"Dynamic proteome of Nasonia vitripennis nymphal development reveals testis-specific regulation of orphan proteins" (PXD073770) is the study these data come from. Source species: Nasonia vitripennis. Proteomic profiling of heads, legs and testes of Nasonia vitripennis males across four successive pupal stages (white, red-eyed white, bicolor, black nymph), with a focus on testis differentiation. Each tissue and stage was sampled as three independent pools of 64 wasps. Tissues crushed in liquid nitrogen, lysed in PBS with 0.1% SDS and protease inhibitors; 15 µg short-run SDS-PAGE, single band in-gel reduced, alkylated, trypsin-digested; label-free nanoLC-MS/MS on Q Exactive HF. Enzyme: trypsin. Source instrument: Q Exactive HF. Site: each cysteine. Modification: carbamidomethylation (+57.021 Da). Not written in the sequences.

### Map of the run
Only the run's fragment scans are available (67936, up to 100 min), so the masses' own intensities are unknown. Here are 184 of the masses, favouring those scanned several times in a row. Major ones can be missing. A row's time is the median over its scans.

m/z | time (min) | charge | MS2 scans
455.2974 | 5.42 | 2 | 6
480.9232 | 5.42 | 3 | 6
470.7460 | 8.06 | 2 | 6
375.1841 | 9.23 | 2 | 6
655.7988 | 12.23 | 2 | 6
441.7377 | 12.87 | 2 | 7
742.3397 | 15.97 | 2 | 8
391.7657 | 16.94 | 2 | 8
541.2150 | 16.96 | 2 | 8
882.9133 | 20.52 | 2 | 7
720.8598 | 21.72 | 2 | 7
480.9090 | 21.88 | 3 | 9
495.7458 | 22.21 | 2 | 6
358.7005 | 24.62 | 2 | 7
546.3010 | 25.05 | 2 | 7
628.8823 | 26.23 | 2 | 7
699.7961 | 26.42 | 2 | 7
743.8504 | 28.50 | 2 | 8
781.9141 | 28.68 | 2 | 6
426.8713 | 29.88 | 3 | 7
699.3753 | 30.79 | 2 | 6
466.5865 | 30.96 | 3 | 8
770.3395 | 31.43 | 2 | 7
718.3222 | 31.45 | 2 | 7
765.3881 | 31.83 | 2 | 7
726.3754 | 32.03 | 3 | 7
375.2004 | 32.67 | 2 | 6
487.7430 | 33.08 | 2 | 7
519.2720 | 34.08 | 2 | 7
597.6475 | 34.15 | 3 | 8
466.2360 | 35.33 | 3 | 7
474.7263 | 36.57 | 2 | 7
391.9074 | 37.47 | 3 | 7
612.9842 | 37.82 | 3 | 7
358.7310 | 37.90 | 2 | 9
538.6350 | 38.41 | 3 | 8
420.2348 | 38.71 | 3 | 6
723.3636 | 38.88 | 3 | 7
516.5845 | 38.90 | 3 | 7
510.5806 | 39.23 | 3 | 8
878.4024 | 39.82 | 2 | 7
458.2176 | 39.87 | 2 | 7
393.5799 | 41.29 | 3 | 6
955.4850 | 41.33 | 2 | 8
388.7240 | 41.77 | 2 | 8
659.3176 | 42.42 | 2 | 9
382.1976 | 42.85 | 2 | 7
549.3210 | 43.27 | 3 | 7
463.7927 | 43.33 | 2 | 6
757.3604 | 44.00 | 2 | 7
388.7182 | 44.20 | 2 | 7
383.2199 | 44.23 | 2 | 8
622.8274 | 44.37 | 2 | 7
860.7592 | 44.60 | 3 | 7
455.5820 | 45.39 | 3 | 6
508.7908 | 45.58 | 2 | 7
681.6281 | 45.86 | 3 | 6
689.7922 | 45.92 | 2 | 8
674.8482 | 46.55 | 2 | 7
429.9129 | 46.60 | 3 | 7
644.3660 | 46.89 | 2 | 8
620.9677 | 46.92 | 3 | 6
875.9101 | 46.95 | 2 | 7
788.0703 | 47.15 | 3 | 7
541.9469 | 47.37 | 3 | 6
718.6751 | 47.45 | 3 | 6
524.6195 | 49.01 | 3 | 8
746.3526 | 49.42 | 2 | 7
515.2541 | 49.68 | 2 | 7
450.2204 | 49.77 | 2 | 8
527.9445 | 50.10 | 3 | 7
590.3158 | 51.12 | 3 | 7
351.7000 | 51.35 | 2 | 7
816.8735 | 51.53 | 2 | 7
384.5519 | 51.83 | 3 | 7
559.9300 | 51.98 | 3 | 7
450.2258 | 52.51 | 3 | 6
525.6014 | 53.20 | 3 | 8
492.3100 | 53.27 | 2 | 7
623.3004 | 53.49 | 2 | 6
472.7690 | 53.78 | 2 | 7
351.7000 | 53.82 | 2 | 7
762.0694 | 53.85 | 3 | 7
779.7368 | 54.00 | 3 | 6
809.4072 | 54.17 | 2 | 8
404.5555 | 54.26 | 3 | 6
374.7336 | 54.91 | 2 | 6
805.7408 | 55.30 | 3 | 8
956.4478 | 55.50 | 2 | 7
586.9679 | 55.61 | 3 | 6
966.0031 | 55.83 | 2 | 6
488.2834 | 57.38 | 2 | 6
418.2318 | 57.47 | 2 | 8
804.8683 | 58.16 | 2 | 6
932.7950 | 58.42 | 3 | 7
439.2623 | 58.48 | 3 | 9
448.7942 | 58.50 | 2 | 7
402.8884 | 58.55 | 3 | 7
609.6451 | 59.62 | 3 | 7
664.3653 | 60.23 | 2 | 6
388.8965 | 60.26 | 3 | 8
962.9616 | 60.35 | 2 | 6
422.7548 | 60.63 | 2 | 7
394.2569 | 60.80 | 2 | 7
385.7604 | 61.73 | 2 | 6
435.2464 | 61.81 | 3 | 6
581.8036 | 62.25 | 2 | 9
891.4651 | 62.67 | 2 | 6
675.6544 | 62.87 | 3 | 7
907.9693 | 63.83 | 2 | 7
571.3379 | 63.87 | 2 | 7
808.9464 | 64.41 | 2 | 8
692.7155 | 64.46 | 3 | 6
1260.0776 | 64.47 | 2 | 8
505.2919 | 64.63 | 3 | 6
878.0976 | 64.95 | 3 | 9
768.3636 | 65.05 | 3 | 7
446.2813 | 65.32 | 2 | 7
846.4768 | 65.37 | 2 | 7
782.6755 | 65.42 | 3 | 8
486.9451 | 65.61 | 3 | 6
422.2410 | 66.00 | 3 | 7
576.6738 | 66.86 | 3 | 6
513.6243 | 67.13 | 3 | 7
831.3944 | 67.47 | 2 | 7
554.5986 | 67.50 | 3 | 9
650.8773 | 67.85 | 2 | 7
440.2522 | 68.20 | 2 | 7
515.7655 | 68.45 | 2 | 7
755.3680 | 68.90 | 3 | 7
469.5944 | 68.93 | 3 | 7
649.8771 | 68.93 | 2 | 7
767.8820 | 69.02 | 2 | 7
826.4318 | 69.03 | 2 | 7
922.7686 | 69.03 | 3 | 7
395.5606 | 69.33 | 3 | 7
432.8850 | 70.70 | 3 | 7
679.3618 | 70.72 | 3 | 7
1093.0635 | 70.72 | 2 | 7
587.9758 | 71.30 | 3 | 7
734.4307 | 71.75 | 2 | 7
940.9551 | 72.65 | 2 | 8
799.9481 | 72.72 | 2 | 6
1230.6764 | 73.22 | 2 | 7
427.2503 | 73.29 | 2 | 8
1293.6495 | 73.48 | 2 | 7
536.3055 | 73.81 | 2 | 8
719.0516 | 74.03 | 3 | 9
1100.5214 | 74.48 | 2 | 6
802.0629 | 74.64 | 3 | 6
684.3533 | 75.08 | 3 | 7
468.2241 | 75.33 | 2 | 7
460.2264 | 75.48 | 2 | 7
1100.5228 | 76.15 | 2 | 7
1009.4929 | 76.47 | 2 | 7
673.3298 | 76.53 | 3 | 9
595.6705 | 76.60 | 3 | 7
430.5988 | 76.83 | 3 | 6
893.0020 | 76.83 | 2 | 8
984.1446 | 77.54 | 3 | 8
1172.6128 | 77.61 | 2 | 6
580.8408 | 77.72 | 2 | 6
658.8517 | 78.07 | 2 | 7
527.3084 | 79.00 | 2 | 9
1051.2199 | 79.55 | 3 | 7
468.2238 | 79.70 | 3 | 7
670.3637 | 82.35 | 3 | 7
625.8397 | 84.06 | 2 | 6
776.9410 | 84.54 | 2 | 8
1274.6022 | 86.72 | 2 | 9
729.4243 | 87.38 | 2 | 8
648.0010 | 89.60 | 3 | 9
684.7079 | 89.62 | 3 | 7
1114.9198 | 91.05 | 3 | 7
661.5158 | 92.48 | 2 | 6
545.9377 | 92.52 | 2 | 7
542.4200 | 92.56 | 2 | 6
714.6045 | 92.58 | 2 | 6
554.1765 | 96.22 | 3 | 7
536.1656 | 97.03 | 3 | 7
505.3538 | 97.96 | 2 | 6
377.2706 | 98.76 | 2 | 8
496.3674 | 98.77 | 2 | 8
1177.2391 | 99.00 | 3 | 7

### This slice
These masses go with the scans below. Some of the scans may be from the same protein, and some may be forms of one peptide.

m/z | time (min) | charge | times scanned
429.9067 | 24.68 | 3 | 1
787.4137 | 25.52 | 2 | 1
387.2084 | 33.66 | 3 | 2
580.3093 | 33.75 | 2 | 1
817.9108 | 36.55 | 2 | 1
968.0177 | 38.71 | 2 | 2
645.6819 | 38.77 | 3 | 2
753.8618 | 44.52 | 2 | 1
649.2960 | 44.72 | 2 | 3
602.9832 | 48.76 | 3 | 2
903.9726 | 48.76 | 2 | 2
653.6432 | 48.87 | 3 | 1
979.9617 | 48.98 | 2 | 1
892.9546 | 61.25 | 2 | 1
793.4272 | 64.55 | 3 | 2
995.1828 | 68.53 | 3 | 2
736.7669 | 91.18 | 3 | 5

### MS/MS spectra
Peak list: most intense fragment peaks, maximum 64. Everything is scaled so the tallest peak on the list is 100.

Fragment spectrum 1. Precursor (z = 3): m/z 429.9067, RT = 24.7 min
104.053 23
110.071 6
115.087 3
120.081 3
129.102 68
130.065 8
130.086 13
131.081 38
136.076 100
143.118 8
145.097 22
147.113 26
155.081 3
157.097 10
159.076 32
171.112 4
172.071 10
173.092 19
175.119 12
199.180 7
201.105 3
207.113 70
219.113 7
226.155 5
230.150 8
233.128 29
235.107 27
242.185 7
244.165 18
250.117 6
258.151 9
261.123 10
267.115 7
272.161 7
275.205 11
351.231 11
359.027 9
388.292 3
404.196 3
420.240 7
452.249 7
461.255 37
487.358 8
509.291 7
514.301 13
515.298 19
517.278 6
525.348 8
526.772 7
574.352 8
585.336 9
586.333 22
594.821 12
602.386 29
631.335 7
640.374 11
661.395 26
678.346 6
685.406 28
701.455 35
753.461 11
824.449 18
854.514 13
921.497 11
Match: VGNYTLDHLKK [confident]
Ion assignments:
* 147.113 = y1
* 275.205 = y2
* 388.292 = y3
* 525.348 = y4
* 640.374 = y5
* 753.461 = y6
* 854.514 = y7
* 509.291 = y8 2+
* 594.821 = y10 2+
* 157.097 = b2
* 130.086 = y1-NH3
* 129.102 = a2
* 110.071 = imm(H)
* 136.076 = imm(Y)

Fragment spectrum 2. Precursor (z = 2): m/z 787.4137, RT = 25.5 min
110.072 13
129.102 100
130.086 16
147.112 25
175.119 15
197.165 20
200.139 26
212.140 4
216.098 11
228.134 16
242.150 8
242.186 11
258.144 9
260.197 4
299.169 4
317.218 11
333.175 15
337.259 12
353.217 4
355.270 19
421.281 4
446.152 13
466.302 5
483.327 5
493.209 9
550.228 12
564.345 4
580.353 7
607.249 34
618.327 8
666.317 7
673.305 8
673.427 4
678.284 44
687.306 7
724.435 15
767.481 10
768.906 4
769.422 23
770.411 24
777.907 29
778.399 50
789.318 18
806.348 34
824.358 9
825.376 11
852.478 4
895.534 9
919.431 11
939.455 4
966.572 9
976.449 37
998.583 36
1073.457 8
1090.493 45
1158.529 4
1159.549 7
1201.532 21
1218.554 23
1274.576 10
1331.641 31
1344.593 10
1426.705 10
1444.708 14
Match: KLLQNGIQAGGCGEK with an M+1 precursor [confident]
Ion assignments:
* 147.112 = y1
* 333.175 = y3
* 493.209 = y4
* 550.228 = y5
* 607.249 = y6
* 678.284 = y7
* 806.348 = y8
* 919.431 = y9
* 976.449 = y10
* 1090.493 = y11
* 1218.554 = y12
* 1331.641 = y13
* 666.317 = y13 2+
* 1444.708 = y14
* 242.186 = b2
* 355.270 = b3
* 483.327 = b4
* 767.481 = b7
* 895.534 = b8
* 966.572 = b9
* 1426.705 = b14
* 129.102 = y1-H2O
* 130.086 = y1-NH3
* 258.144 = y2-H2O
* 789.318 = y8-NH3
* 1073.457 = y11-NH3
* 1201.532 = y12-NH3
* 337.259 = b3-H2O
* 466.302 = b4-NH3
* 580.353 = b5-NH3
* 777.907 = precursor-H2O 2+
* 778.399 = precursor-NH3 2+
* 242.150 = LQ internal
* 299.169 = GIQ internal

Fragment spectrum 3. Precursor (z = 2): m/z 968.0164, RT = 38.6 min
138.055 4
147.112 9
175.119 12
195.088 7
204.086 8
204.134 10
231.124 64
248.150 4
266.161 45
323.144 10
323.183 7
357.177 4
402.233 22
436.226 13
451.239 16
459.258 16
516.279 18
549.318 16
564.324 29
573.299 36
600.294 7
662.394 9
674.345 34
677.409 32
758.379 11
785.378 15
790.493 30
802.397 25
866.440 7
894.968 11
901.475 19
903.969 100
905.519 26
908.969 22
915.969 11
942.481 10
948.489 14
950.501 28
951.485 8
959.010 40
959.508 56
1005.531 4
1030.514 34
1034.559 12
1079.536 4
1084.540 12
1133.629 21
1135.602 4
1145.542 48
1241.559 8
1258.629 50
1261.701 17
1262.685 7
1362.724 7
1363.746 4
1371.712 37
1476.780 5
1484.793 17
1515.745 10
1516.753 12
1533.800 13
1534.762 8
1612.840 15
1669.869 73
Match: KHGGALLIDEVQTGGGPTGK [confident]
Ion assignments:
* 147.112 = y1
* 204.134 = y2
* 402.233 = y4
* 459.258 = y5
* 516.279 = y6
* 573.299 = y7
* 674.345 = y8
* 802.397 = y9
* 901.475 = y10
* 1030.514 = y11
* 1145.542 = y12
* 1258.629 = y13
* 1371.712 = y14
* 1484.793 = y15
* 1612.840 = y17
* 1669.869 = y18
* 903.969 = y19 2+
* 266.161 = b2
* 323.183 = b3
* 451.239 = b5
* 564.324 = b6
* 677.409 = b7
* 790.493 = b8
* 905.519 = b9
* 1034.559 = b10
* 1133.629 = b11
* 1261.701 = b12
* 1362.724 = b13
* 1476.780 = b15
* 1533.800 = b16
* 894.968 = b19 2+
* 785.378 = y9-NH3
* 248.150 = b2-H2O
* 959.010 = precursor-H2O 2+
* 959.508 = precursor-NH3 2+
* 195.088 = HG internal
* 323.144 = HGGA internal
* 357.177 = EVQ internal

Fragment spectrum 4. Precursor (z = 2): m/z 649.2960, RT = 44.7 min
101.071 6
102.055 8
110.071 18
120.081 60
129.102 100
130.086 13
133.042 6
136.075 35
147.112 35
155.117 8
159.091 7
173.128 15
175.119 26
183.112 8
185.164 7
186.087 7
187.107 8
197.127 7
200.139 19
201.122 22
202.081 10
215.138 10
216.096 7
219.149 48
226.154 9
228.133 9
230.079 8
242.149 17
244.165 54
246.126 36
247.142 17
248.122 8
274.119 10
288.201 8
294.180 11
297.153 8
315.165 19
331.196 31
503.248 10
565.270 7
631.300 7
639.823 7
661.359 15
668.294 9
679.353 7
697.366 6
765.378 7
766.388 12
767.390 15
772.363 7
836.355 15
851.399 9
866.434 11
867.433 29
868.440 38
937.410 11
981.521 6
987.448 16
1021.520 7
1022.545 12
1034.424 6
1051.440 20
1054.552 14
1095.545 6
Match: VFNTWM[+15.9949]GDPSK [fairly confident]; else VFNTWM[+15.9949]GDSPK [doubtful]
Ion assignments (best match):
* 147.112 = y1
* 331.196 = y3
* 503.248 = y5
* 836.355 = y7
* 937.410 = y8
* 1051.440 = y9
* 247.142 = b2
* 129.102 = y1-H2O
* 130.086 = y1-NH3
* 772.363 = y7-CH4SO
* 987.448 = y9-CH4SO
* 1034.424 = y9-NH3
* 219.149 = a2
* 120.081 = imm(F)
* 159.091 = imm(W)

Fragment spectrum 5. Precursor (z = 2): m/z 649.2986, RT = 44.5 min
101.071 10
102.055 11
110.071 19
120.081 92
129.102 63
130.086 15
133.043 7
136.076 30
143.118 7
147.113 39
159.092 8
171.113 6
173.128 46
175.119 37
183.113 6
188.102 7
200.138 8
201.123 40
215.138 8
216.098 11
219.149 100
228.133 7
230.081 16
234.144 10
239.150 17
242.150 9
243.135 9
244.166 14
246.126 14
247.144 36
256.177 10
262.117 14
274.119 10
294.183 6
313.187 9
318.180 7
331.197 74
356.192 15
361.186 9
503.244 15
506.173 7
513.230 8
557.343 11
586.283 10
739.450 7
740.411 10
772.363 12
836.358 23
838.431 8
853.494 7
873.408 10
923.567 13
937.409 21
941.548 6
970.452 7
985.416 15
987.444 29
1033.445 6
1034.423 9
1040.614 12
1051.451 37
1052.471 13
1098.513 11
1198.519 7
Same precursor as scan 4 and at about the same time. The peaks in common include that scan's b2, y1, y3, y5, y7, y8 and y9.
Match: VFNTWM[+15.9949]GDPSK [confident]
Ion assignments:
* 147.113 = y1
* 234.144 = y2
* 331.197 = y3
* 503.244 = y5
* 836.358 = y7
* 937.409 = y8
* 1051.451 = y9
* 1198.519 = y10
* 247.144 = b2
* 361.186 = b3
* 129.102 = y1-H2O
* 130.086 = y1-NH3
* 313.187 = y3-H2O
* 586.283 = y6-CH4SO
* 772.363 = y7-CH4SO
* 873.408 = y8-CH4SO
* 1033.445 = y9-H2O
* 1034.423 = y9-NH3
* 219.149 = a2
* 188.102 = NT-CO internal
* 216.098 = NT internal
* 262.117 = FN internal
* 506.173 = WM[+15.9949]GD internal
* 120.081 = imm(F)
* 159.092 = imm(W)
Probably mixed in: VRVAAIEALPTR [z=2] - y1 175.119, b2 256.177, y5 557.343, b7 739.450, b9 923.567, y10 1040.614

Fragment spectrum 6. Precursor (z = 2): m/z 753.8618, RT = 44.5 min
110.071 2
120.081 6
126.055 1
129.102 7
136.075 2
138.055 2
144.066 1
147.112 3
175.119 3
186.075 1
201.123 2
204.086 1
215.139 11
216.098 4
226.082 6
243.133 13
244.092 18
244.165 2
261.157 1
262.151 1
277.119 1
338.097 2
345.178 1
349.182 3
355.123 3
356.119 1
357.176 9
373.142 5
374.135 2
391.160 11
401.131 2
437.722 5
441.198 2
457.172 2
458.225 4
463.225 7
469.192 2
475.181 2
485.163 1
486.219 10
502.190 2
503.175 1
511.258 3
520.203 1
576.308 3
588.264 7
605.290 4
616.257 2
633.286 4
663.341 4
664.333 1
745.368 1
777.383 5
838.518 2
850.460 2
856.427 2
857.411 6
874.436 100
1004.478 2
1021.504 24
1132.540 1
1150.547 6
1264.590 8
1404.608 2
Match: LENEFPNSINSSR [confident]
Ion assignments:
* 175.119 = y1
* 262.151 = y2
* 349.182 = y3
* 463.225 = y4
* 576.308 = y5
* 663.341 = y6
* 777.383 = y7
* 874.436 = y8
* 437.722 = y8 2+
* 1021.504 = y9
* 511.258 = y9 2+
* 1150.547 = y10
* 1264.590 = y11
* 243.133 = b2
* 357.176 = b3
* 486.219 = b4
* 633.286 = b5
* 856.427 = y8-H2O
* 857.411 = y8-NH3
* 1004.478 = y9-NH3
* 1132.540 = y10-H2O
* 469.192 = b4-NH3
* 616.257 = b5-NH3
* 215.139 = a2
* 458.225 = a4
* 605.290 = a5
* 201.123 = SI internal
* 216.098 = EN-CO internal
* 226.082 = EN-H2O internal
* 244.092 = EN internal
* 277.119 = EF internal
* 391.160 = NEF internal
* 520.203 = ENEF internal
* 120.081 = imm(F)

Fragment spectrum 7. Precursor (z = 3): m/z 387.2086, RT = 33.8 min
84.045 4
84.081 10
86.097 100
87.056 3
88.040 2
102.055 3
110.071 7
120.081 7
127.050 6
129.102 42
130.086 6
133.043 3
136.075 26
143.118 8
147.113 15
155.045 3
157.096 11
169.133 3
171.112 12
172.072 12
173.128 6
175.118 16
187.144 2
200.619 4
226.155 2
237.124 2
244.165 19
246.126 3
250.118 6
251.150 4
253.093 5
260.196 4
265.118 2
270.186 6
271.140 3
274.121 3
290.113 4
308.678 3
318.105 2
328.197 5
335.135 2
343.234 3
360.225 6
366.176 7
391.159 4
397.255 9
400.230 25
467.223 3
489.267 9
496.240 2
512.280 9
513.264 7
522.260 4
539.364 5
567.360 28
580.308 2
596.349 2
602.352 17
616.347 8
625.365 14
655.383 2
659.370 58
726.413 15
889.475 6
Compared with scan 1, this peptide measures about 128.09 Da lighter. The peaks in common include that scan's b2 and y1. Moved by the same mass: that scan's y3 to 260.196 (y2 here), y4 to 397.255 (y3 here), y5 to 512.280 (y4 here), y6 to 625.365 (y5 here), y7 to 726.413 (y6 here).
Match: VGNYTLDHLK [confident]
Ion assignments:
* 147.113 = y1
* 260.196 = y2
* 397.255 = y3
* 512.280 = y4
* 625.365 = y5
* 726.413 = y6
* 889.475 = y7
* 157.096 = b2
* 271.140 = b3
* 130.086 = y1-NH3
* 522.260 = y9-NH3 2+
* 129.102 = a2
* 580.308 = precursor 2+
* 172.072 = GN internal
* 237.124 = YT-CO internal
* 251.150 = HL internal
* 253.093 = DH internal
* 265.118 = YT internal
* 335.135 = GNY internal
* 366.176 = LDH internal
* 467.223 = TLDH internal
* 84.081 = imm(K-NH3)
* 86.097 = imm(L/I)
* 87.056 = imm(N)
* 88.040 = imm(D)
* 110.071 = imm(H)
* 136.075 = imm(Y)
Probably mixed in: LGLENVK [z=2] - b2 171.112, y3 360.225, y4 489.267, y5 602.352, y6 659.370

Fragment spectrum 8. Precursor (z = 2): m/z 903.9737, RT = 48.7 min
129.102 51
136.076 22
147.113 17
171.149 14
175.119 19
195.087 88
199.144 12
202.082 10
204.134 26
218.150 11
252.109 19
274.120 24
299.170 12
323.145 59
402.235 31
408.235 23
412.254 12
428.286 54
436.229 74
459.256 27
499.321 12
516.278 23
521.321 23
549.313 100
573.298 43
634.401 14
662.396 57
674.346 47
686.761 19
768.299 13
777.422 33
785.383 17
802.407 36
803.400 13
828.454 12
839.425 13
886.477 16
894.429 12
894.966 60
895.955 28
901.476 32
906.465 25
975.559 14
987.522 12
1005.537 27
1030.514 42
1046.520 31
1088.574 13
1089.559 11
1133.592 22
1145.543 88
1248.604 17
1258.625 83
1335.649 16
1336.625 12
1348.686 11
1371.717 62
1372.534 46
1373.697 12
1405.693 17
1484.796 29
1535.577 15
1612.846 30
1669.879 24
Compared with scan 3, the neutral mass is about 128.09 Da lighter. Shared peaks include that scan's y10, y11, y12, y13, y14, y15, y17 and y18. Shifted by that mass: scan 3's b5 to 323.145 (b4 here), b6 to 436.229 (b5 here), b7 to 549.313 (b6 here), b8 to 662.396 (b7 here), b9 to 777.422 (b8 here).
Match: HGGALLIDEVQTGGGPTGK [confident]
Ion assignments:
* 147.113 = y1
* 204.134 = y2
* 402.235 = y4
* 459.256 = y5
* 516.278 = y6
* 573.298 = y7
* 674.346 = y8
* 802.407 = y9
* 901.476 = y10
* 1030.514 = y11
* 1145.543 = y12
* 1258.625 = y13
* 1371.717 = y14
* 1484.796 = y15
* 1612.846 = y17
* 1669.879 = y18
* 195.087 = b2
* 252.109 = b3
* 323.145 = b4
* 436.229 = b5
* 549.313 = b6
* 662.396 = b7
* 777.422 = b8
* 906.465 = b9
* 1005.537 = b10
* 1133.592 = b11
* 1348.686 = b14
* 1405.693 = b15
* 129.102 = y1-H2O
* 785.383 = y9-NH3
* 987.522 = b10-H2O
* 408.235 = a5
* 521.321 = a6
* 634.401 = a7
* 894.966 = precursor-H2O 2+
* 299.170 = GGAL internal

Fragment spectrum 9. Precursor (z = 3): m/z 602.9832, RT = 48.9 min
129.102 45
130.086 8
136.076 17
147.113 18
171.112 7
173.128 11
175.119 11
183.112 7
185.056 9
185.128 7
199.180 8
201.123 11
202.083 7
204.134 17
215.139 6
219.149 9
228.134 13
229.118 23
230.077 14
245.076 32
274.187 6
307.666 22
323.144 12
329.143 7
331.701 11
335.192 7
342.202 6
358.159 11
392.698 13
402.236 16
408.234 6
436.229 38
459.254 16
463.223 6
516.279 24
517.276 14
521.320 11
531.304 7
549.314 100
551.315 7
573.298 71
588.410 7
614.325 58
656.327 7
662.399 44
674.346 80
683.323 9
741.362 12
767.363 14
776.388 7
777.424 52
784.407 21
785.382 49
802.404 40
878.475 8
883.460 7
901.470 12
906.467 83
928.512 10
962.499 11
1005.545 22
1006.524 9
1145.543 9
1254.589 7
Same neutral mass as scan 8, at another charge and at about the same time. Recurring here: scan 8's y4, y5, y6, y7, y8, y9, y10 and y12.
Match: HGGALLIDEVQTGGGPTGK [confident]
Ion assignments:
* 147.113 = y1
* 204.134 = y2
* 402.236 = y4
* 459.254 = y5
* 516.279 = y6
* 573.298 = y7
* 674.346 = y8
* 802.404 = y9
* 901.470 = y10
* 1145.543 = y12
* 323.144 = b4
* 436.229 = b5
* 549.314 = b6
* 662.399 = b7
* 331.701 = b7 2+
* 777.424 = b8
* 906.467 = b9
* 129.102 = y1-H2O
* 130.086 = y1-NH3
* 785.382 = y9-NH3
* 392.698 = y9-H2O 2+
* 883.460 = y10-H2O
* 531.304 = b6-H2O
* 408.234 = a5
* 521.320 = a6
* 878.475 = a9
* 185.128 = AL internal
* 201.123 = ID-CO internal
* 228.134 = VQ internal
* 229.118 = ID internal
* 245.076 = DE internal
* 342.202 = LID internal
* 358.159 = IDE internal

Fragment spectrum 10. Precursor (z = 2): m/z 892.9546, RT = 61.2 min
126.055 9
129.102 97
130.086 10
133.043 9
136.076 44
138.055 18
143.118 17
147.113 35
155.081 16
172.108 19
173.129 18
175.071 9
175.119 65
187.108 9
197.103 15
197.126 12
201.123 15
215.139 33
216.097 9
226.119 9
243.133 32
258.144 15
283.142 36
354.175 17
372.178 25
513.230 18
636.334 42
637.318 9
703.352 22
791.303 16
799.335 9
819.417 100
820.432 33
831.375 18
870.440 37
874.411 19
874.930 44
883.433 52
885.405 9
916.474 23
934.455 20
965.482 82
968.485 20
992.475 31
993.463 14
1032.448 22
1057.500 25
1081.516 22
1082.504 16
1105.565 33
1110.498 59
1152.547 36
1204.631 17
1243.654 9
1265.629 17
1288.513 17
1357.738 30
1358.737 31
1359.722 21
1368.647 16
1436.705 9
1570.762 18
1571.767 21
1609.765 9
Match: GRGTFIAFDCATAQLR with an M+1 precursor [confident]
Ion assignments:
* 175.119 = y1
* 819.417 = y7
* 934.455 = y8
* 1081.516 = y9
* 1152.547 = y10
* 1265.629 = y11
* 1570.762 = y14
* 965.482 = b9
* 1368.647 = b13
* 1609.765 = b15
* 197.103 = b2-NH3
* 883.433 = precursor-H2O 2+
* 133.043 = imm(C(cam))
* 1571.767 = y14 isotope

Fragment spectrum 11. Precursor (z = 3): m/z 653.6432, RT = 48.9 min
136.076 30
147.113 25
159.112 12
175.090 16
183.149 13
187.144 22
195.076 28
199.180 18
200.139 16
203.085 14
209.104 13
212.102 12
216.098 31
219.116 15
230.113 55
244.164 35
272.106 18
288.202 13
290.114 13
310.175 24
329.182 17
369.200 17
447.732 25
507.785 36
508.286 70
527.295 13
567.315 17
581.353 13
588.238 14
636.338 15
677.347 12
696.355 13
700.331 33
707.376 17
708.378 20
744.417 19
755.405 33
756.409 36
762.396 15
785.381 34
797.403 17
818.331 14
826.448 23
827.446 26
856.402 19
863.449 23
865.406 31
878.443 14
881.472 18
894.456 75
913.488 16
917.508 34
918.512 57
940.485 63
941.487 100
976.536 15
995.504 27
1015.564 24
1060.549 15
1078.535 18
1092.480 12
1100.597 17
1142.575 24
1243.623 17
Match: TQFDSHTFTPTETGVYK [confident]
Ion assignments:
* 147.113 = y1
* 310.175 = y2
* 567.315 = y5
* 696.355 = y6
* 797.403 = y7
* 894.456 = y8
* 447.732 = y8 2+
* 995.504 = y9
* 1142.575 = y10
* 1243.623 = y11
* 865.406 = y15 2+
* 230.113 = b2
* 856.402 = y15-H2O 2+
* 212.102 = b2-H2O
* 136.076 = imm(Y)
Probably mixed in: SQLLSVSADGTVK [z=2] - b2 216.098, b3 329.182, y7 677.347, y9 863.449, y10 976.536

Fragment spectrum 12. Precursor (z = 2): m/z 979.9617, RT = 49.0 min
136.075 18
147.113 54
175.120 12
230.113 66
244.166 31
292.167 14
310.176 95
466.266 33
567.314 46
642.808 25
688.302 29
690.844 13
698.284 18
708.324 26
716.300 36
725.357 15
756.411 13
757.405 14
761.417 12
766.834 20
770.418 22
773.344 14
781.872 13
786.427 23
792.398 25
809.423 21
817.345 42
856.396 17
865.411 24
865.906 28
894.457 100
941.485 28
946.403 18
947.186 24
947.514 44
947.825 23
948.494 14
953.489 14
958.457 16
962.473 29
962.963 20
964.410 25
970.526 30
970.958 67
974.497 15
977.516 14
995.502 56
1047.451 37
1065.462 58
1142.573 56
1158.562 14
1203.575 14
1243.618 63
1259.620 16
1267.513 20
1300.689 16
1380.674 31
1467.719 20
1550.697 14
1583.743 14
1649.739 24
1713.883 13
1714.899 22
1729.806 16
The same neutral mass as scan 11, in a different charge state and at about the same time. Recurring here: that scan's y1, y2, y5, y8, y9, y10, y11 and y15 2+.
Match: TQFDSHTFTPTETGVYK [confident]
Ion assignments:
* 147.113 = y1
* 310.176 = y2
* 466.266 = y4
* 567.314 = y5
* 894.457 = y8
* 995.502 = y9
* 1142.573 = y10
* 1243.618 = y11
* 1380.674 = y12
* 690.844 = y12 2+
* 1467.719 = y13
* 1729.806 = y15
* 865.411 = y15 2+
* 230.113 = b2
* 716.300 = b6
* 817.345 = b7
* 964.410 = b8
* 1065.462 = b9
* 1649.739 = b15
* 292.167 = y2-H2O
* 725.357 = y13-H2O 2+
* 856.396 = y15-H2O 2+
* 698.284 = b6-H2O
* 946.403 = b8-H2O
* 1047.451 = b9-H2O
* 766.834 = b14-H2O 2+
* 688.302 = a6
* 970.958 = precursor-H2O 2+
* 136.075 = imm(Y)
* 865.906 = y15 2+ isotope

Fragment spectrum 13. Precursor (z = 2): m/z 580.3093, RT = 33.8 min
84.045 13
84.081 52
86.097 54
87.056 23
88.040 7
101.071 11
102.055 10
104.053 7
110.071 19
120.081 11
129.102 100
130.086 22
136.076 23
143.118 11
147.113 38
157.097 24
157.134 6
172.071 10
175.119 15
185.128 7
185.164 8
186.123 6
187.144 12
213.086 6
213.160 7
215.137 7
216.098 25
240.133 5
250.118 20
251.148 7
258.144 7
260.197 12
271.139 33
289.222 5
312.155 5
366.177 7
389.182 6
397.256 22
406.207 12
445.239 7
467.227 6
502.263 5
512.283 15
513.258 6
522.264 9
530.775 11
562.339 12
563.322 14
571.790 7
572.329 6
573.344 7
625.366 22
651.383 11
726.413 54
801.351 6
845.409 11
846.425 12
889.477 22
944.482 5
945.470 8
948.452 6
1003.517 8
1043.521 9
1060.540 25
The same neutral mass as scan 7, at another charge and at about the same time. Shared peaks include scan 7's b3, y1, y2, y3, y4, y5, y6 and y7.
Match: VGNYTLDHLK [confident]
Ion assignments:
* 147.113 = y1
* 260.197 = y2
* 397.256 = y3
* 512.283 = y4
* 625.366 = y5
* 726.413 = y6
* 889.477 = y7
* 445.239 = y7 2+
* 1003.517 = y8
* 502.263 = y8 2+
* 1060.540 = y9
* 530.775 = y9 2+
* 157.097 = b2
* 271.139 = b3
* 130.086 = y1-NH3
* 1043.521 = y9-NH3
* 522.264 = y9-NH3 2+
* 129.102 = a2
* 571.790 = precursor-NH3 2+
* 172.071 = GN internal
* 187.144 = TL-CO internal
* 215.137 = TL internal
* 251.148 = HL internal
* 366.177 = LDH internal
* 467.227 = TLDH internal
* 84.081 = imm(K-NH3)
* 86.097 = imm(L/I)
* 87.056 = imm(N)
* 88.040 = imm(D)
* 110.071 = imm(H)
* 136.076 = imm(Y)

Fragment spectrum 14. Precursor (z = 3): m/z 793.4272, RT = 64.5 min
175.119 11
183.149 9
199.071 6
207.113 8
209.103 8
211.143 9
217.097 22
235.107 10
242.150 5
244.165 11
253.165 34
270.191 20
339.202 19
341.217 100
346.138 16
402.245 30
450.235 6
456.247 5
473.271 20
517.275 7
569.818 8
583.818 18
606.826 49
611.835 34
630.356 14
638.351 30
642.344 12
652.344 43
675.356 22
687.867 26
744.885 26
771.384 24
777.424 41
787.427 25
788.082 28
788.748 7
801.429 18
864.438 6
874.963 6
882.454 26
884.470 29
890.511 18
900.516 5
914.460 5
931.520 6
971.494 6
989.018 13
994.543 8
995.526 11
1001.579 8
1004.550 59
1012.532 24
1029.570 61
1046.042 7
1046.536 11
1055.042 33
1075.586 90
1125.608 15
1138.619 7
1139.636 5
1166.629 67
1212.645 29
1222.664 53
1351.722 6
Match: LRPALTFTEHHANIFLDNLR [confident]
Ion assignments:
* 175.119 = y1
* 402.245 = y3
* 517.275 = y4
* 630.356 = y5
* 777.424 = y6
* 890.511 = y7
* 1004.550 = y8
* 1075.586 = y9
* 1212.645 = y10
* 606.826 = y10 2+
* 675.356 = y11 2+
* 914.460 = y15 2+
* 1055.042 = y18 2+
* 270.191 = b2
* 1029.570 = b9
* 1166.629 = b10
* 583.818 = b10 2+
* 652.344 = b11 2+
* 687.867 = b12 2+
* 744.885 = b13 2+
* 801.429 = b14 2+
* 874.963 = b15 2+
* 989.018 = b17 2+
* 1046.042 = b18 2+
* 1046.536 = y18-NH3 2+
* 253.165 = b2-NH3
* 1001.579 = a9
* 787.427 = precursor-H2O 3+
* 209.103 = HA internal
* 456.247 = LDNL internal

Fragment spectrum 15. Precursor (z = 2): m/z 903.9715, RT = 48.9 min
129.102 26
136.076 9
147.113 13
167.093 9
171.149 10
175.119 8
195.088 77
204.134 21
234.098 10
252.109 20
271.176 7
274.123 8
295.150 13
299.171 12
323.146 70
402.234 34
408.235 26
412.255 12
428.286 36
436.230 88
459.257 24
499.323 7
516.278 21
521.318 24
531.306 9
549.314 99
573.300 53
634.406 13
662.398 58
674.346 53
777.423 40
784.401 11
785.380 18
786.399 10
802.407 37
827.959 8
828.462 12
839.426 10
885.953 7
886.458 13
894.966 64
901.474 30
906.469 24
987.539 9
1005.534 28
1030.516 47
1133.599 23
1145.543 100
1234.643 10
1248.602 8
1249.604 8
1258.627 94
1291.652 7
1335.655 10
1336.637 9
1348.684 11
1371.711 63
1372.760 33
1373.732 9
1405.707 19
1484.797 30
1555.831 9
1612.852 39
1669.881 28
Same neutral mass as scan 9, at another charge and at about the same time. The peaks in common include that scan's y4, y5, y6, y7, y8, y9, y10 and y12.
Match: HGGALLIDEVQTGGGPTGK [confident]
Ion assignments:
* 147.113 = y1
* 204.134 = y2
* 402.234 = y4
* 459.257 = y5
* 516.278 = y6
* 573.300 = y7
* 674.346 = y8
* 802.407 = y9
* 901.474 = y10
* 1030.516 = y11
* 1145.543 = y12
* 1258.627 = y13
* 1371.711 = y14
* 1484.797 = y15
* 1555.831 = y16
* 1612.852 = y17
* 1669.881 = y18
* 195.088 = b2
* 252.109 = b3
* 323.146 = b4
* 436.230 = b5
* 549.314 = b6
* 662.398 = b7
* 777.423 = b8
* 906.469 = b9
* 1005.534 = b10
* 1133.599 = b11
* 1234.643 = b12
* 1291.652 = b13
* 1348.684 = b14
* 1405.707 = b15
* 129.102 = y1-H2O
* 784.401 = y9-H2O
* 785.380 = y9-NH3
* 234.098 = b3-H2O
* 531.306 = b6-H2O
* 167.093 = a2
* 295.150 = a4
* 408.235 = a5
* 521.318 = a6
* 634.406 = a7
* 894.966 = precursor-H2O 2+
* 299.171 = GGAL internal

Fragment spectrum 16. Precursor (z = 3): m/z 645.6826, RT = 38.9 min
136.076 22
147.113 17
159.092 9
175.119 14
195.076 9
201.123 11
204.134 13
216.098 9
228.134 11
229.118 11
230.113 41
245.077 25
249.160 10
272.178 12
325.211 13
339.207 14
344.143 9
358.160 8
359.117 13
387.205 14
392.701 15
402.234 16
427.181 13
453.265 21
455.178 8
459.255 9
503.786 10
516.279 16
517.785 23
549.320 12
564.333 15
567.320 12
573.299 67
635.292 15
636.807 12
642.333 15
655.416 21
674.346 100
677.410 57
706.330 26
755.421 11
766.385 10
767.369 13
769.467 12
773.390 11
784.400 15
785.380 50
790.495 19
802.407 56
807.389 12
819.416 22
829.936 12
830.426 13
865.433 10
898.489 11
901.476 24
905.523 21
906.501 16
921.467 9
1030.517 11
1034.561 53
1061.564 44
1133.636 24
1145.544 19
The same neutral mass as scan 3, at another charge and at about the same time. The peaks in common include that scan's y5, y6, y7, y8, y9, y10, y11 and y12.
Match: KHGGALLIDEVQTGGGPTGK [confident]
Ion assignments:
* 147.113 = y1
* 204.134 = y2
* 402.234 = y4
* 459.255 = y5
* 516.279 = y6
* 573.299 = y7
* 674.346 = y8
* 802.407 = y9
* 901.476 = y10
* 1030.517 = y11
* 1145.544 = y12
* 564.333 = b6
* 677.410 = b7
* 339.207 = b7 2+
* 790.495 = b8
* 905.523 = b9
* 453.265 = b9 2+
* 1034.561 = b10
* 517.785 = b10 2+
* 1133.636 = b11
* 567.320 = b11 2+
* 784.400 = y9-H2O
* 785.380 = y9-NH3
* 392.701 = y9-H2O 2+
* 201.123 = ID-CO internal
* 216.098 = TGG internal
* 228.134 = VQ internal
* 229.118 = ID internal
* 230.113 = QT internal
* 245.077 = DE internal
* 344.143 = DEV internal
* 358.160 = IDE internal

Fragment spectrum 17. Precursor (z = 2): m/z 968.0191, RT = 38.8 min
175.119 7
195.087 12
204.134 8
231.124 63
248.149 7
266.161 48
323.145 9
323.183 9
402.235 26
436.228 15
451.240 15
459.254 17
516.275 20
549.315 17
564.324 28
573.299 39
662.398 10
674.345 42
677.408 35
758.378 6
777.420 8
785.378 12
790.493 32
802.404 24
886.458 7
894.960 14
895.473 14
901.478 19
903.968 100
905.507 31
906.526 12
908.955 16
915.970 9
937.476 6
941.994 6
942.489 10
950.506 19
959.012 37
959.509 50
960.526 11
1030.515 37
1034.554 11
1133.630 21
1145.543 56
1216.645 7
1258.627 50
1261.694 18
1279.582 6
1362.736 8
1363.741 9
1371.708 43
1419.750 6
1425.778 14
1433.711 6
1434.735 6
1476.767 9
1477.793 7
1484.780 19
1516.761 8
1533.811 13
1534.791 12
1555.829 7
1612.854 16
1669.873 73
Same neutral mass as scan 16, at another charge and at about the same time. The peaks in common include scan 16's y5, y6, y7, y8, y9, y10, y11 and y12.
Match: KHGGALLIDEVQTGGGPTGK [confident]
Ion assignments:
* 204.134 = y2
* 402.235 = y4
* 459.254 = y5
* 516.275 = y6
* 573.299 = y7
* 674.345 = y8
* 802.404 = y9
* 901.478 = y10
* 1030.515 = y11
* 1145.543 = y12
* 1258.627 = y13
* 1371.708 = y14
* 1484.780 = y15
* 1555.829 = y16
* 1612.854 = y17
* 1669.873 = y18
* 903.968 = y19 2+
* 266.161 = b2
* 323.183 = b3
* 451.240 = b5
* 564.324 = b6
* 677.408 = b7
* 790.493 = b8
* 1034.554 = b10
* 1133.630 = b11
* 1261.694 = b12
* 1362.736 = b13
* 1419.750 = b14
* 1476.767 = b15
* 1533.811 = b16
* 894.960 = b19 2+
* 785.378 = y9-NH3
* 248.149 = b2-H2O
* 1516.761 = b16-NH3
* 886.458 = b19-NH3 2+
* 959.012 = precursor-H2O 2+
* 959.509 = precursor-NH3 2+
* 195.087 = HG internal
* 323.145 = HGGA internal
* 1363.741 = b13 isotope

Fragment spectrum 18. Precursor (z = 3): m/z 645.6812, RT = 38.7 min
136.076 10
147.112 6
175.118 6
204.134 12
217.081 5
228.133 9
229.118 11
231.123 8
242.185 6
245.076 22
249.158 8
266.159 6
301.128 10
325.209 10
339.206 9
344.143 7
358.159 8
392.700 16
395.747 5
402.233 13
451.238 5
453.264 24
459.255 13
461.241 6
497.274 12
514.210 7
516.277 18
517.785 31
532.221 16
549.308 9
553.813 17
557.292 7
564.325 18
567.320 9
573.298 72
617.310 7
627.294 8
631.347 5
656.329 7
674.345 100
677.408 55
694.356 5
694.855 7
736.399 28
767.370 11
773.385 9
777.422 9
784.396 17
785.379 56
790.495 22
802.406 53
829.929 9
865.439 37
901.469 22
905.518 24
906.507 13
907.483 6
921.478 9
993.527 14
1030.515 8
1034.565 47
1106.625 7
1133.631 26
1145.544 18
The same neutral mass as scan 17, at another charge and at about the same time. The peaks in common include that scan's y5, y6, y7, y8, y9, y10, y11 and y12.
Match: KHGGALLIDEVQTGGGPTGK [confident]
Ion assignments:
* 147.112 = y1
* 204.134 = y2
* 402.233 = y4
* 459.255 = y5
* 516.277 = y6
* 573.298 = y7
* 674.345 = y8
* 802.406 = y9
* 901.469 = y10
* 1030.515 = y11
* 1145.544 = y12
* 557.292 = y18 3+
* 266.159 = b2
* 451.238 = b5
* 564.325 = b6
* 677.408 = b7
* 339.206 = b7 2+
* 790.495 = b8
* 395.747 = b8 2+
* 905.518 = b9
* 453.264 = b9 2+
* 1034.565 = b10
* 517.785 = b10 2+
* 1133.631 = b11
* 567.320 = b11 2+
* 631.347 = b12 2+
* 656.329 = y8-H2O
* 784.396 = y9-H2O
* 785.379 = y9-NH3
* 392.700 = y9-H2O 2+
* 217.081 = DE-CO internal
* 228.133 = VQ internal
* 229.118 = ID internal
* 245.076 = DE internal
* 344.143 = DEV internal
* 358.159 = IDE internal

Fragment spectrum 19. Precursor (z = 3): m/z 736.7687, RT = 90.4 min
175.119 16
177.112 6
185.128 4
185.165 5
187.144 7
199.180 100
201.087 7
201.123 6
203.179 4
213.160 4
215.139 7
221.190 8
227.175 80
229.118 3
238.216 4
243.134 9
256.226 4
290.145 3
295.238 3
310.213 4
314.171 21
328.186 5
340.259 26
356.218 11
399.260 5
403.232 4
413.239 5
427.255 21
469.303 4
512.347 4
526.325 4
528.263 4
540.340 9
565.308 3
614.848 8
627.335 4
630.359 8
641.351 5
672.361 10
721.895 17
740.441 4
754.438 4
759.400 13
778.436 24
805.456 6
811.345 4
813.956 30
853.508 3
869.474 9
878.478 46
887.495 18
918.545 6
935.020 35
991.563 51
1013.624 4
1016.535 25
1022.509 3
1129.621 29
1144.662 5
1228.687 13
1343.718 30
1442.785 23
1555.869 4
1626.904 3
Match: LILLEAIVDVIEKENLLDR [confident]
Ion assignments:
* 175.119 = y1
* 290.145 = y2
* 403.232 = y3
* 630.359 = y5
* 759.400 = y6
* 887.495 = y7
* 1016.535 = y8
* 1129.621 = y9
* 565.308 = y9 2+
* 1228.687 = y10
* 614.848 = y10 2+
* 1343.718 = y11
* 672.361 = y11 2+
* 1442.785 = y12
* 721.895 = y12 2+
* 1555.869 = y13
* 778.436 = y13 2+
* 1626.904 = y14
* 813.956 = y14 2+
* 878.478 = y15 2+
* 935.020 = y16 2+
* 991.563 = y17 2+
* 227.175 = b2
* 340.259 = b3
* 199.180 = a2
* 185.128 = AI internal
* 185.165 = IV-CO internal
* 201.087 = EA internal
* 201.123 = LD-CO internal
* 213.160 = IV internal
* 215.139 = LE-CO internal
* 229.118 = LD internal
* 243.134 = LE internal
* 314.171 = LEA internal
* 328.186 = IVD internal
* 356.218 = LLE internal
* 413.239 = EAIV internal
* 427.255 = LLEA internal
* 469.303 = ILLE internal

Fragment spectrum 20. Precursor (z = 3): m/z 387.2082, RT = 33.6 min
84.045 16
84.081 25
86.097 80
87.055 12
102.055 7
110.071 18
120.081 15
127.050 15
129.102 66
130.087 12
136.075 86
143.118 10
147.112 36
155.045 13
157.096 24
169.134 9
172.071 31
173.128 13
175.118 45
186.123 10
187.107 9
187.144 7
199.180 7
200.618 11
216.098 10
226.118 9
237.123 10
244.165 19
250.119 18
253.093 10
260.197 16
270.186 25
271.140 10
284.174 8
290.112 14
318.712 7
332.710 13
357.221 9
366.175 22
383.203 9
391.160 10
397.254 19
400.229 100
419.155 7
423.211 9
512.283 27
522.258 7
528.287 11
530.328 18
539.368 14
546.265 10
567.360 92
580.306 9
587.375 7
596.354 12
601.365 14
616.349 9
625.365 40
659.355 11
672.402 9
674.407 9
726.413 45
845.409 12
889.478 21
Same precursor as scan 7 and at about the same time. Shared peaks include scan 7's b3, y1, y2, y3, y4, y5, y6 and y7.
Match: VGNYTLDHLK [confident]
Ion assignments:
* 147.112 = y1
* 260.197 = y2
* 397.254 = y3
* 512.283 = y4
* 625.365 = y5
* 726.413 = y6
* 889.478 = y7
* 157.096 = b2
* 271.140 = b3
* 130.087 = y1-NH3
* 522.258 = y9-NH3 2+
* 129.102 = a2
* 580.306 = precursor 2+
* 366.175 = LDH internal
* 84.081 = imm(K-NH3)
* 86.097 = imm(L/I)
* 87.055 = imm(N)
* 110.071 = imm(H)
* 136.075 = imm(Y)

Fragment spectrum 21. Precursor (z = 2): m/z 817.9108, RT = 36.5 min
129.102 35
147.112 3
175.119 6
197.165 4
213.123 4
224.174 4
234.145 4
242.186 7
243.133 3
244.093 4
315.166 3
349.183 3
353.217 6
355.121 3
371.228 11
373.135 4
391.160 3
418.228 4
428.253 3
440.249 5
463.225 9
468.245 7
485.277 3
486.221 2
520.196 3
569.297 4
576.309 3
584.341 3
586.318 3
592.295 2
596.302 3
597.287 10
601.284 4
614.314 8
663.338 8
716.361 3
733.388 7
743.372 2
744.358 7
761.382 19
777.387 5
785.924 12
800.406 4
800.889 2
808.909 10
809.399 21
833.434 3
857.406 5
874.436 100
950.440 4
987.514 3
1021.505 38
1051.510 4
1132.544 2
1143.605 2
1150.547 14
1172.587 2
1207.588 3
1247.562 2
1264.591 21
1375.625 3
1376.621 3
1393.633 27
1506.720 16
Compared with scan 6, this peptide measures about 128.10 Da heavier. Shared peaks include that scan's y4, y5, y6, y7, y8, y9, y10 and y11. Shifted by that mass: that scan's b2 to 371.228 (b3 here), b4 to 614.314 (b5 here), b5 to 761.382 (b6 here).
Match: KLENEFPNSINSSR [confident]
Ion assignments:
* 175.119 = y1
* 349.183 = y3
* 463.225 = y4
* 576.309 = y5
* 663.338 = y6
* 777.387 = y7
* 874.436 = y8
* 1021.505 = y9
* 1150.547 = y10
* 1264.591 = y11
* 1393.633 = y12
* 1506.720 = y13
* 242.186 = b2
* 371.228 = b3
* 614.314 = b5
* 761.382 = b6
* 1172.587 = b10
* 857.406 = y8-NH3
* 1132.544 = y10-H2O
* 1247.562 = y11-NH3
* 1375.625 = y12-H2O
* 224.174 = b2-H2O
* 353.217 = b3-H2O
* 468.245 = b4-NH3
* 596.302 = b5-H2O
* 597.287 = b5-NH3
* 743.372 = b6-H2O
* 744.358 = b6-NH3
* 586.318 = a5
* 733.388 = a6
* 808.909 = precursor-H2O 2+
* 809.399 = precursor-NH3 2+
* 243.133 = LE internal
* 244.093 = EN internal
* 373.135 = ENE internal
* 391.160 = NEF internal
* 486.221 = LENE internal
* 1376.621 = y12-H2O isotope
Probably mixed in: KADIGVAM[+15.9949]GIAGSDVSK [z=2] - y1 147.112, y2 234.145, b3 315.166, b4 428.253, b6 584.341, y6 592.295, y9 833.434, y11 1051.510

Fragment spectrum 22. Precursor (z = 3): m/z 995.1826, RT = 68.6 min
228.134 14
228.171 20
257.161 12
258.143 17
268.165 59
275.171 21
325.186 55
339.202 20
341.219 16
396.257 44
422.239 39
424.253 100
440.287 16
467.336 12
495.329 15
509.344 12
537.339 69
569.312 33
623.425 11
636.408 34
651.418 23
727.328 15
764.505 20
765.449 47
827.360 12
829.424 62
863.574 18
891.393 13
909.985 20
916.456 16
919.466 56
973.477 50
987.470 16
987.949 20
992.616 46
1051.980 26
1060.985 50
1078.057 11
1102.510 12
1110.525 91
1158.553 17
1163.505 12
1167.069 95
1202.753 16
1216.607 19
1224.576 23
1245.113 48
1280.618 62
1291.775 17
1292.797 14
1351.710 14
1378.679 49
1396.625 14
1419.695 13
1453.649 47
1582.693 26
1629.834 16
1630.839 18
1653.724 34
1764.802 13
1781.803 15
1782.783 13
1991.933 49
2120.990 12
Match: KVPVAGVIVEPIQAEGGDNHGSPYFFQK [confident]
Ion assignments:
* 275.171 = y2
* 422.239 = y3
* 569.312 = y4
* 829.424 = y6
* 916.456 = y7
* 973.477 = y8
* 1110.525 = y9
* 1224.576 = y10
* 1396.625 = y12
* 1453.649 = y13
* 727.328 = y13 2+
* 1582.693 = y14
* 1653.724 = y15
* 827.360 = y15 2+
* 1781.803 = y16
* 891.393 = y16 2+
* 1991.933 = y18
* 2120.990 = y19
* 1060.985 = y19 2+
* 1167.069 = y21 2+
* 1216.607 = y22 2+
* 1245.113 = y23 2+
* 1280.618 = y24 2+
* 1378.679 = y26 2+
* 919.466 = y26 3+
* 228.171 = b2
* 495.329 = b5
* 651.418 = b7
* 764.505 = b8
* 863.574 = b9
* 992.616 = b10
* 1202.753 = b12
* 1078.057 = b22 2+
* 257.161 = y2-H2O
* 258.143 = y2-NH3
* 987.470 = y18-H2O 2+
* 987.949 = y18-NH3 2+
* 1051.980 = y19-H2O 2+
* 1158.553 = y21-NH3 2+
* 1419.695 = y27-NH3 2+
* 268.165 = b6-NH3 2+
* 467.336 = a5
* 623.425 = a7
* 228.134 = VAG internal
* 325.186 = PVAG internal
* 339.202 = PIQ internal
* 341.219 = AGVI internal
* 424.253 = PVAGV internal
* 537.339 = PVAGVI internal

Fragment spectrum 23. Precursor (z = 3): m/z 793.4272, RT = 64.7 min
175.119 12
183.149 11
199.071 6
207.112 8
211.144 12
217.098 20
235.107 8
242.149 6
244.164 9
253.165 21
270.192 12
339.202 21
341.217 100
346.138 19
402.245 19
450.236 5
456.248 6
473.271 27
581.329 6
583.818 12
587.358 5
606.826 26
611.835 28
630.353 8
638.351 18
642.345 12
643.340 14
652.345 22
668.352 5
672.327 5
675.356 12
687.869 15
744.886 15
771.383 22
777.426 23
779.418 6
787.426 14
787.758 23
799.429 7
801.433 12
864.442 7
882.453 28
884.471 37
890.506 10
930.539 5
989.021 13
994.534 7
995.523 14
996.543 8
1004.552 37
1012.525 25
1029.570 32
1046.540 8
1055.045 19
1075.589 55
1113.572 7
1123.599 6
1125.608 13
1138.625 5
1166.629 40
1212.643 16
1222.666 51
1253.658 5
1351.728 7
Same precursor as scan 14 and at about the same time. The peaks in common include that scan's y6, y7, y8, y9, y10, y10 2+, y11 2+ and y18 2+.
Match: LRPALTFTEHHANIFLDNLR [confident]
Ion assignments:
* 175.119 = y1
* 402.245 = y3
* 630.353 = y5
* 777.426 = y6
* 890.506 = y7
* 1004.552 = y8
* 1075.589 = y9
* 1212.643 = y10
* 606.826 = y10 2+
* 675.356 = y11 2+
* 1055.045 = y18 2+
* 270.192 = b2
* 1029.570 = b9
* 1166.629 = b10
* 583.818 = b10 2+
* 652.345 = b11 2+
* 687.869 = b12 2+
* 744.886 = b13 2+
* 801.433 = b14 2+
* 989.021 = b17 2+
* 1046.540 = y18-NH3 2+
* 253.165 = b2-NH3
* 643.340 = b11-H2O 2+
* 787.426 = precursor-H2O 3+
* 787.758 = precursor-NH3 3+
* 456.248 = LDNL internal

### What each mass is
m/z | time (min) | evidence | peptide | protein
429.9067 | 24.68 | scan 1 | VGNYTLDHLKK | (S)-3-amino-2-methylpropionate transaminase (A0A7M7LMN5)
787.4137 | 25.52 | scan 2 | KLLQNGIQAGGCGEK with an M+1 precursor | (S)-3-amino-2-methylpropionate transaminase (A0A7M7LMN5)
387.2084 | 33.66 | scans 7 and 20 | VGNYTLDHLK | (S)-3-amino-2-methylpropionate transaminase (A0A7M7LMN5)
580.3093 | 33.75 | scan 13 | VGNYTLDHLK | (S)-3-amino-2-methylpropionate transaminase (A0A7M7LMN5)
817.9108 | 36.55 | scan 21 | KLENEFPNSINSSR | (S)-3-amino-2-methylpropionate transaminase (A0A7M7LMN5)
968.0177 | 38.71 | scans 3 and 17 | KHGGALLIDEVQTGGGPTGK | (S)-3-amino-2-methylpropionate transaminase (A0A7M7LMN5)
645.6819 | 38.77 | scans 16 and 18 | KHGGALLIDEVQTGGGPTGK | (S)-3-amino-2-methylpropionate transaminase (A0A7M7LMN5)
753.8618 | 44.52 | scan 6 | LENEFPNSINSSR | (S)-3-amino-2-methylpropionate transaminase (A0A7M7LMN5)
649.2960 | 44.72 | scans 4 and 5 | VFNTWM[+15.9949]GDPSK | (S)-3-amino-2-methylpropionate transaminase (A0A7M7LMN5)
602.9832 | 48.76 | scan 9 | HGGALLIDEVQTGGGPTGK | (S)-3-amino-2-methylpropionate transaminase (A0A7M7LMN5)
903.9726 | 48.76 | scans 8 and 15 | HGGALLIDEVQTGGGPTGK | (S)-3-amino-2-methylpropionate transaminase (A0A7M7LMN5)
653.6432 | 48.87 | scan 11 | TQFDSHTFTPTETGVYK | GOLD domain-containing protein (A0A7M7J230)
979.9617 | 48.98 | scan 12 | TQFDSHTFTPTETGVYK | GOLD domain-containing protein (A0A7M7J230)
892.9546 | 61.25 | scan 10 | GRGTFIAFDCATAQLR with an M+1 precursor | (S)-3-amino-2-methylpropionate transaminase (A0A7M7LMN5)
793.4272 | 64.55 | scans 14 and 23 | LRPALTFTEHHANIFLDNLR | (S)-3-amino-2-methylpropionate transaminase (A0A7M7LMN5)
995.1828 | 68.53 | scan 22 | KVPVAGVIVEPIQAEGGDNHGSPYFFQK | (S)-3-amino-2-methylpropionate transaminase (A0A7M7LMN5)
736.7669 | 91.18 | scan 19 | LILLEAIVDVIEKENLLDR | (S)-3-amino-2-methylpropionate transaminase (A0A7M7LMN5)

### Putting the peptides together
- Scans 1, 2, 3, 4, 5, 6, 7, 8, 9, 10, 13, 14, 15, 16, 17, 18, 19, 20, 21, 22 and 23: 12 peptides of (S)-3-amino-2-methylpropionate transaminase (A0A7M7LMN5). These scans cover residues 276-303, 310-329, 370-399, 403-442, 448-462 and 466-485 of its 490 residues.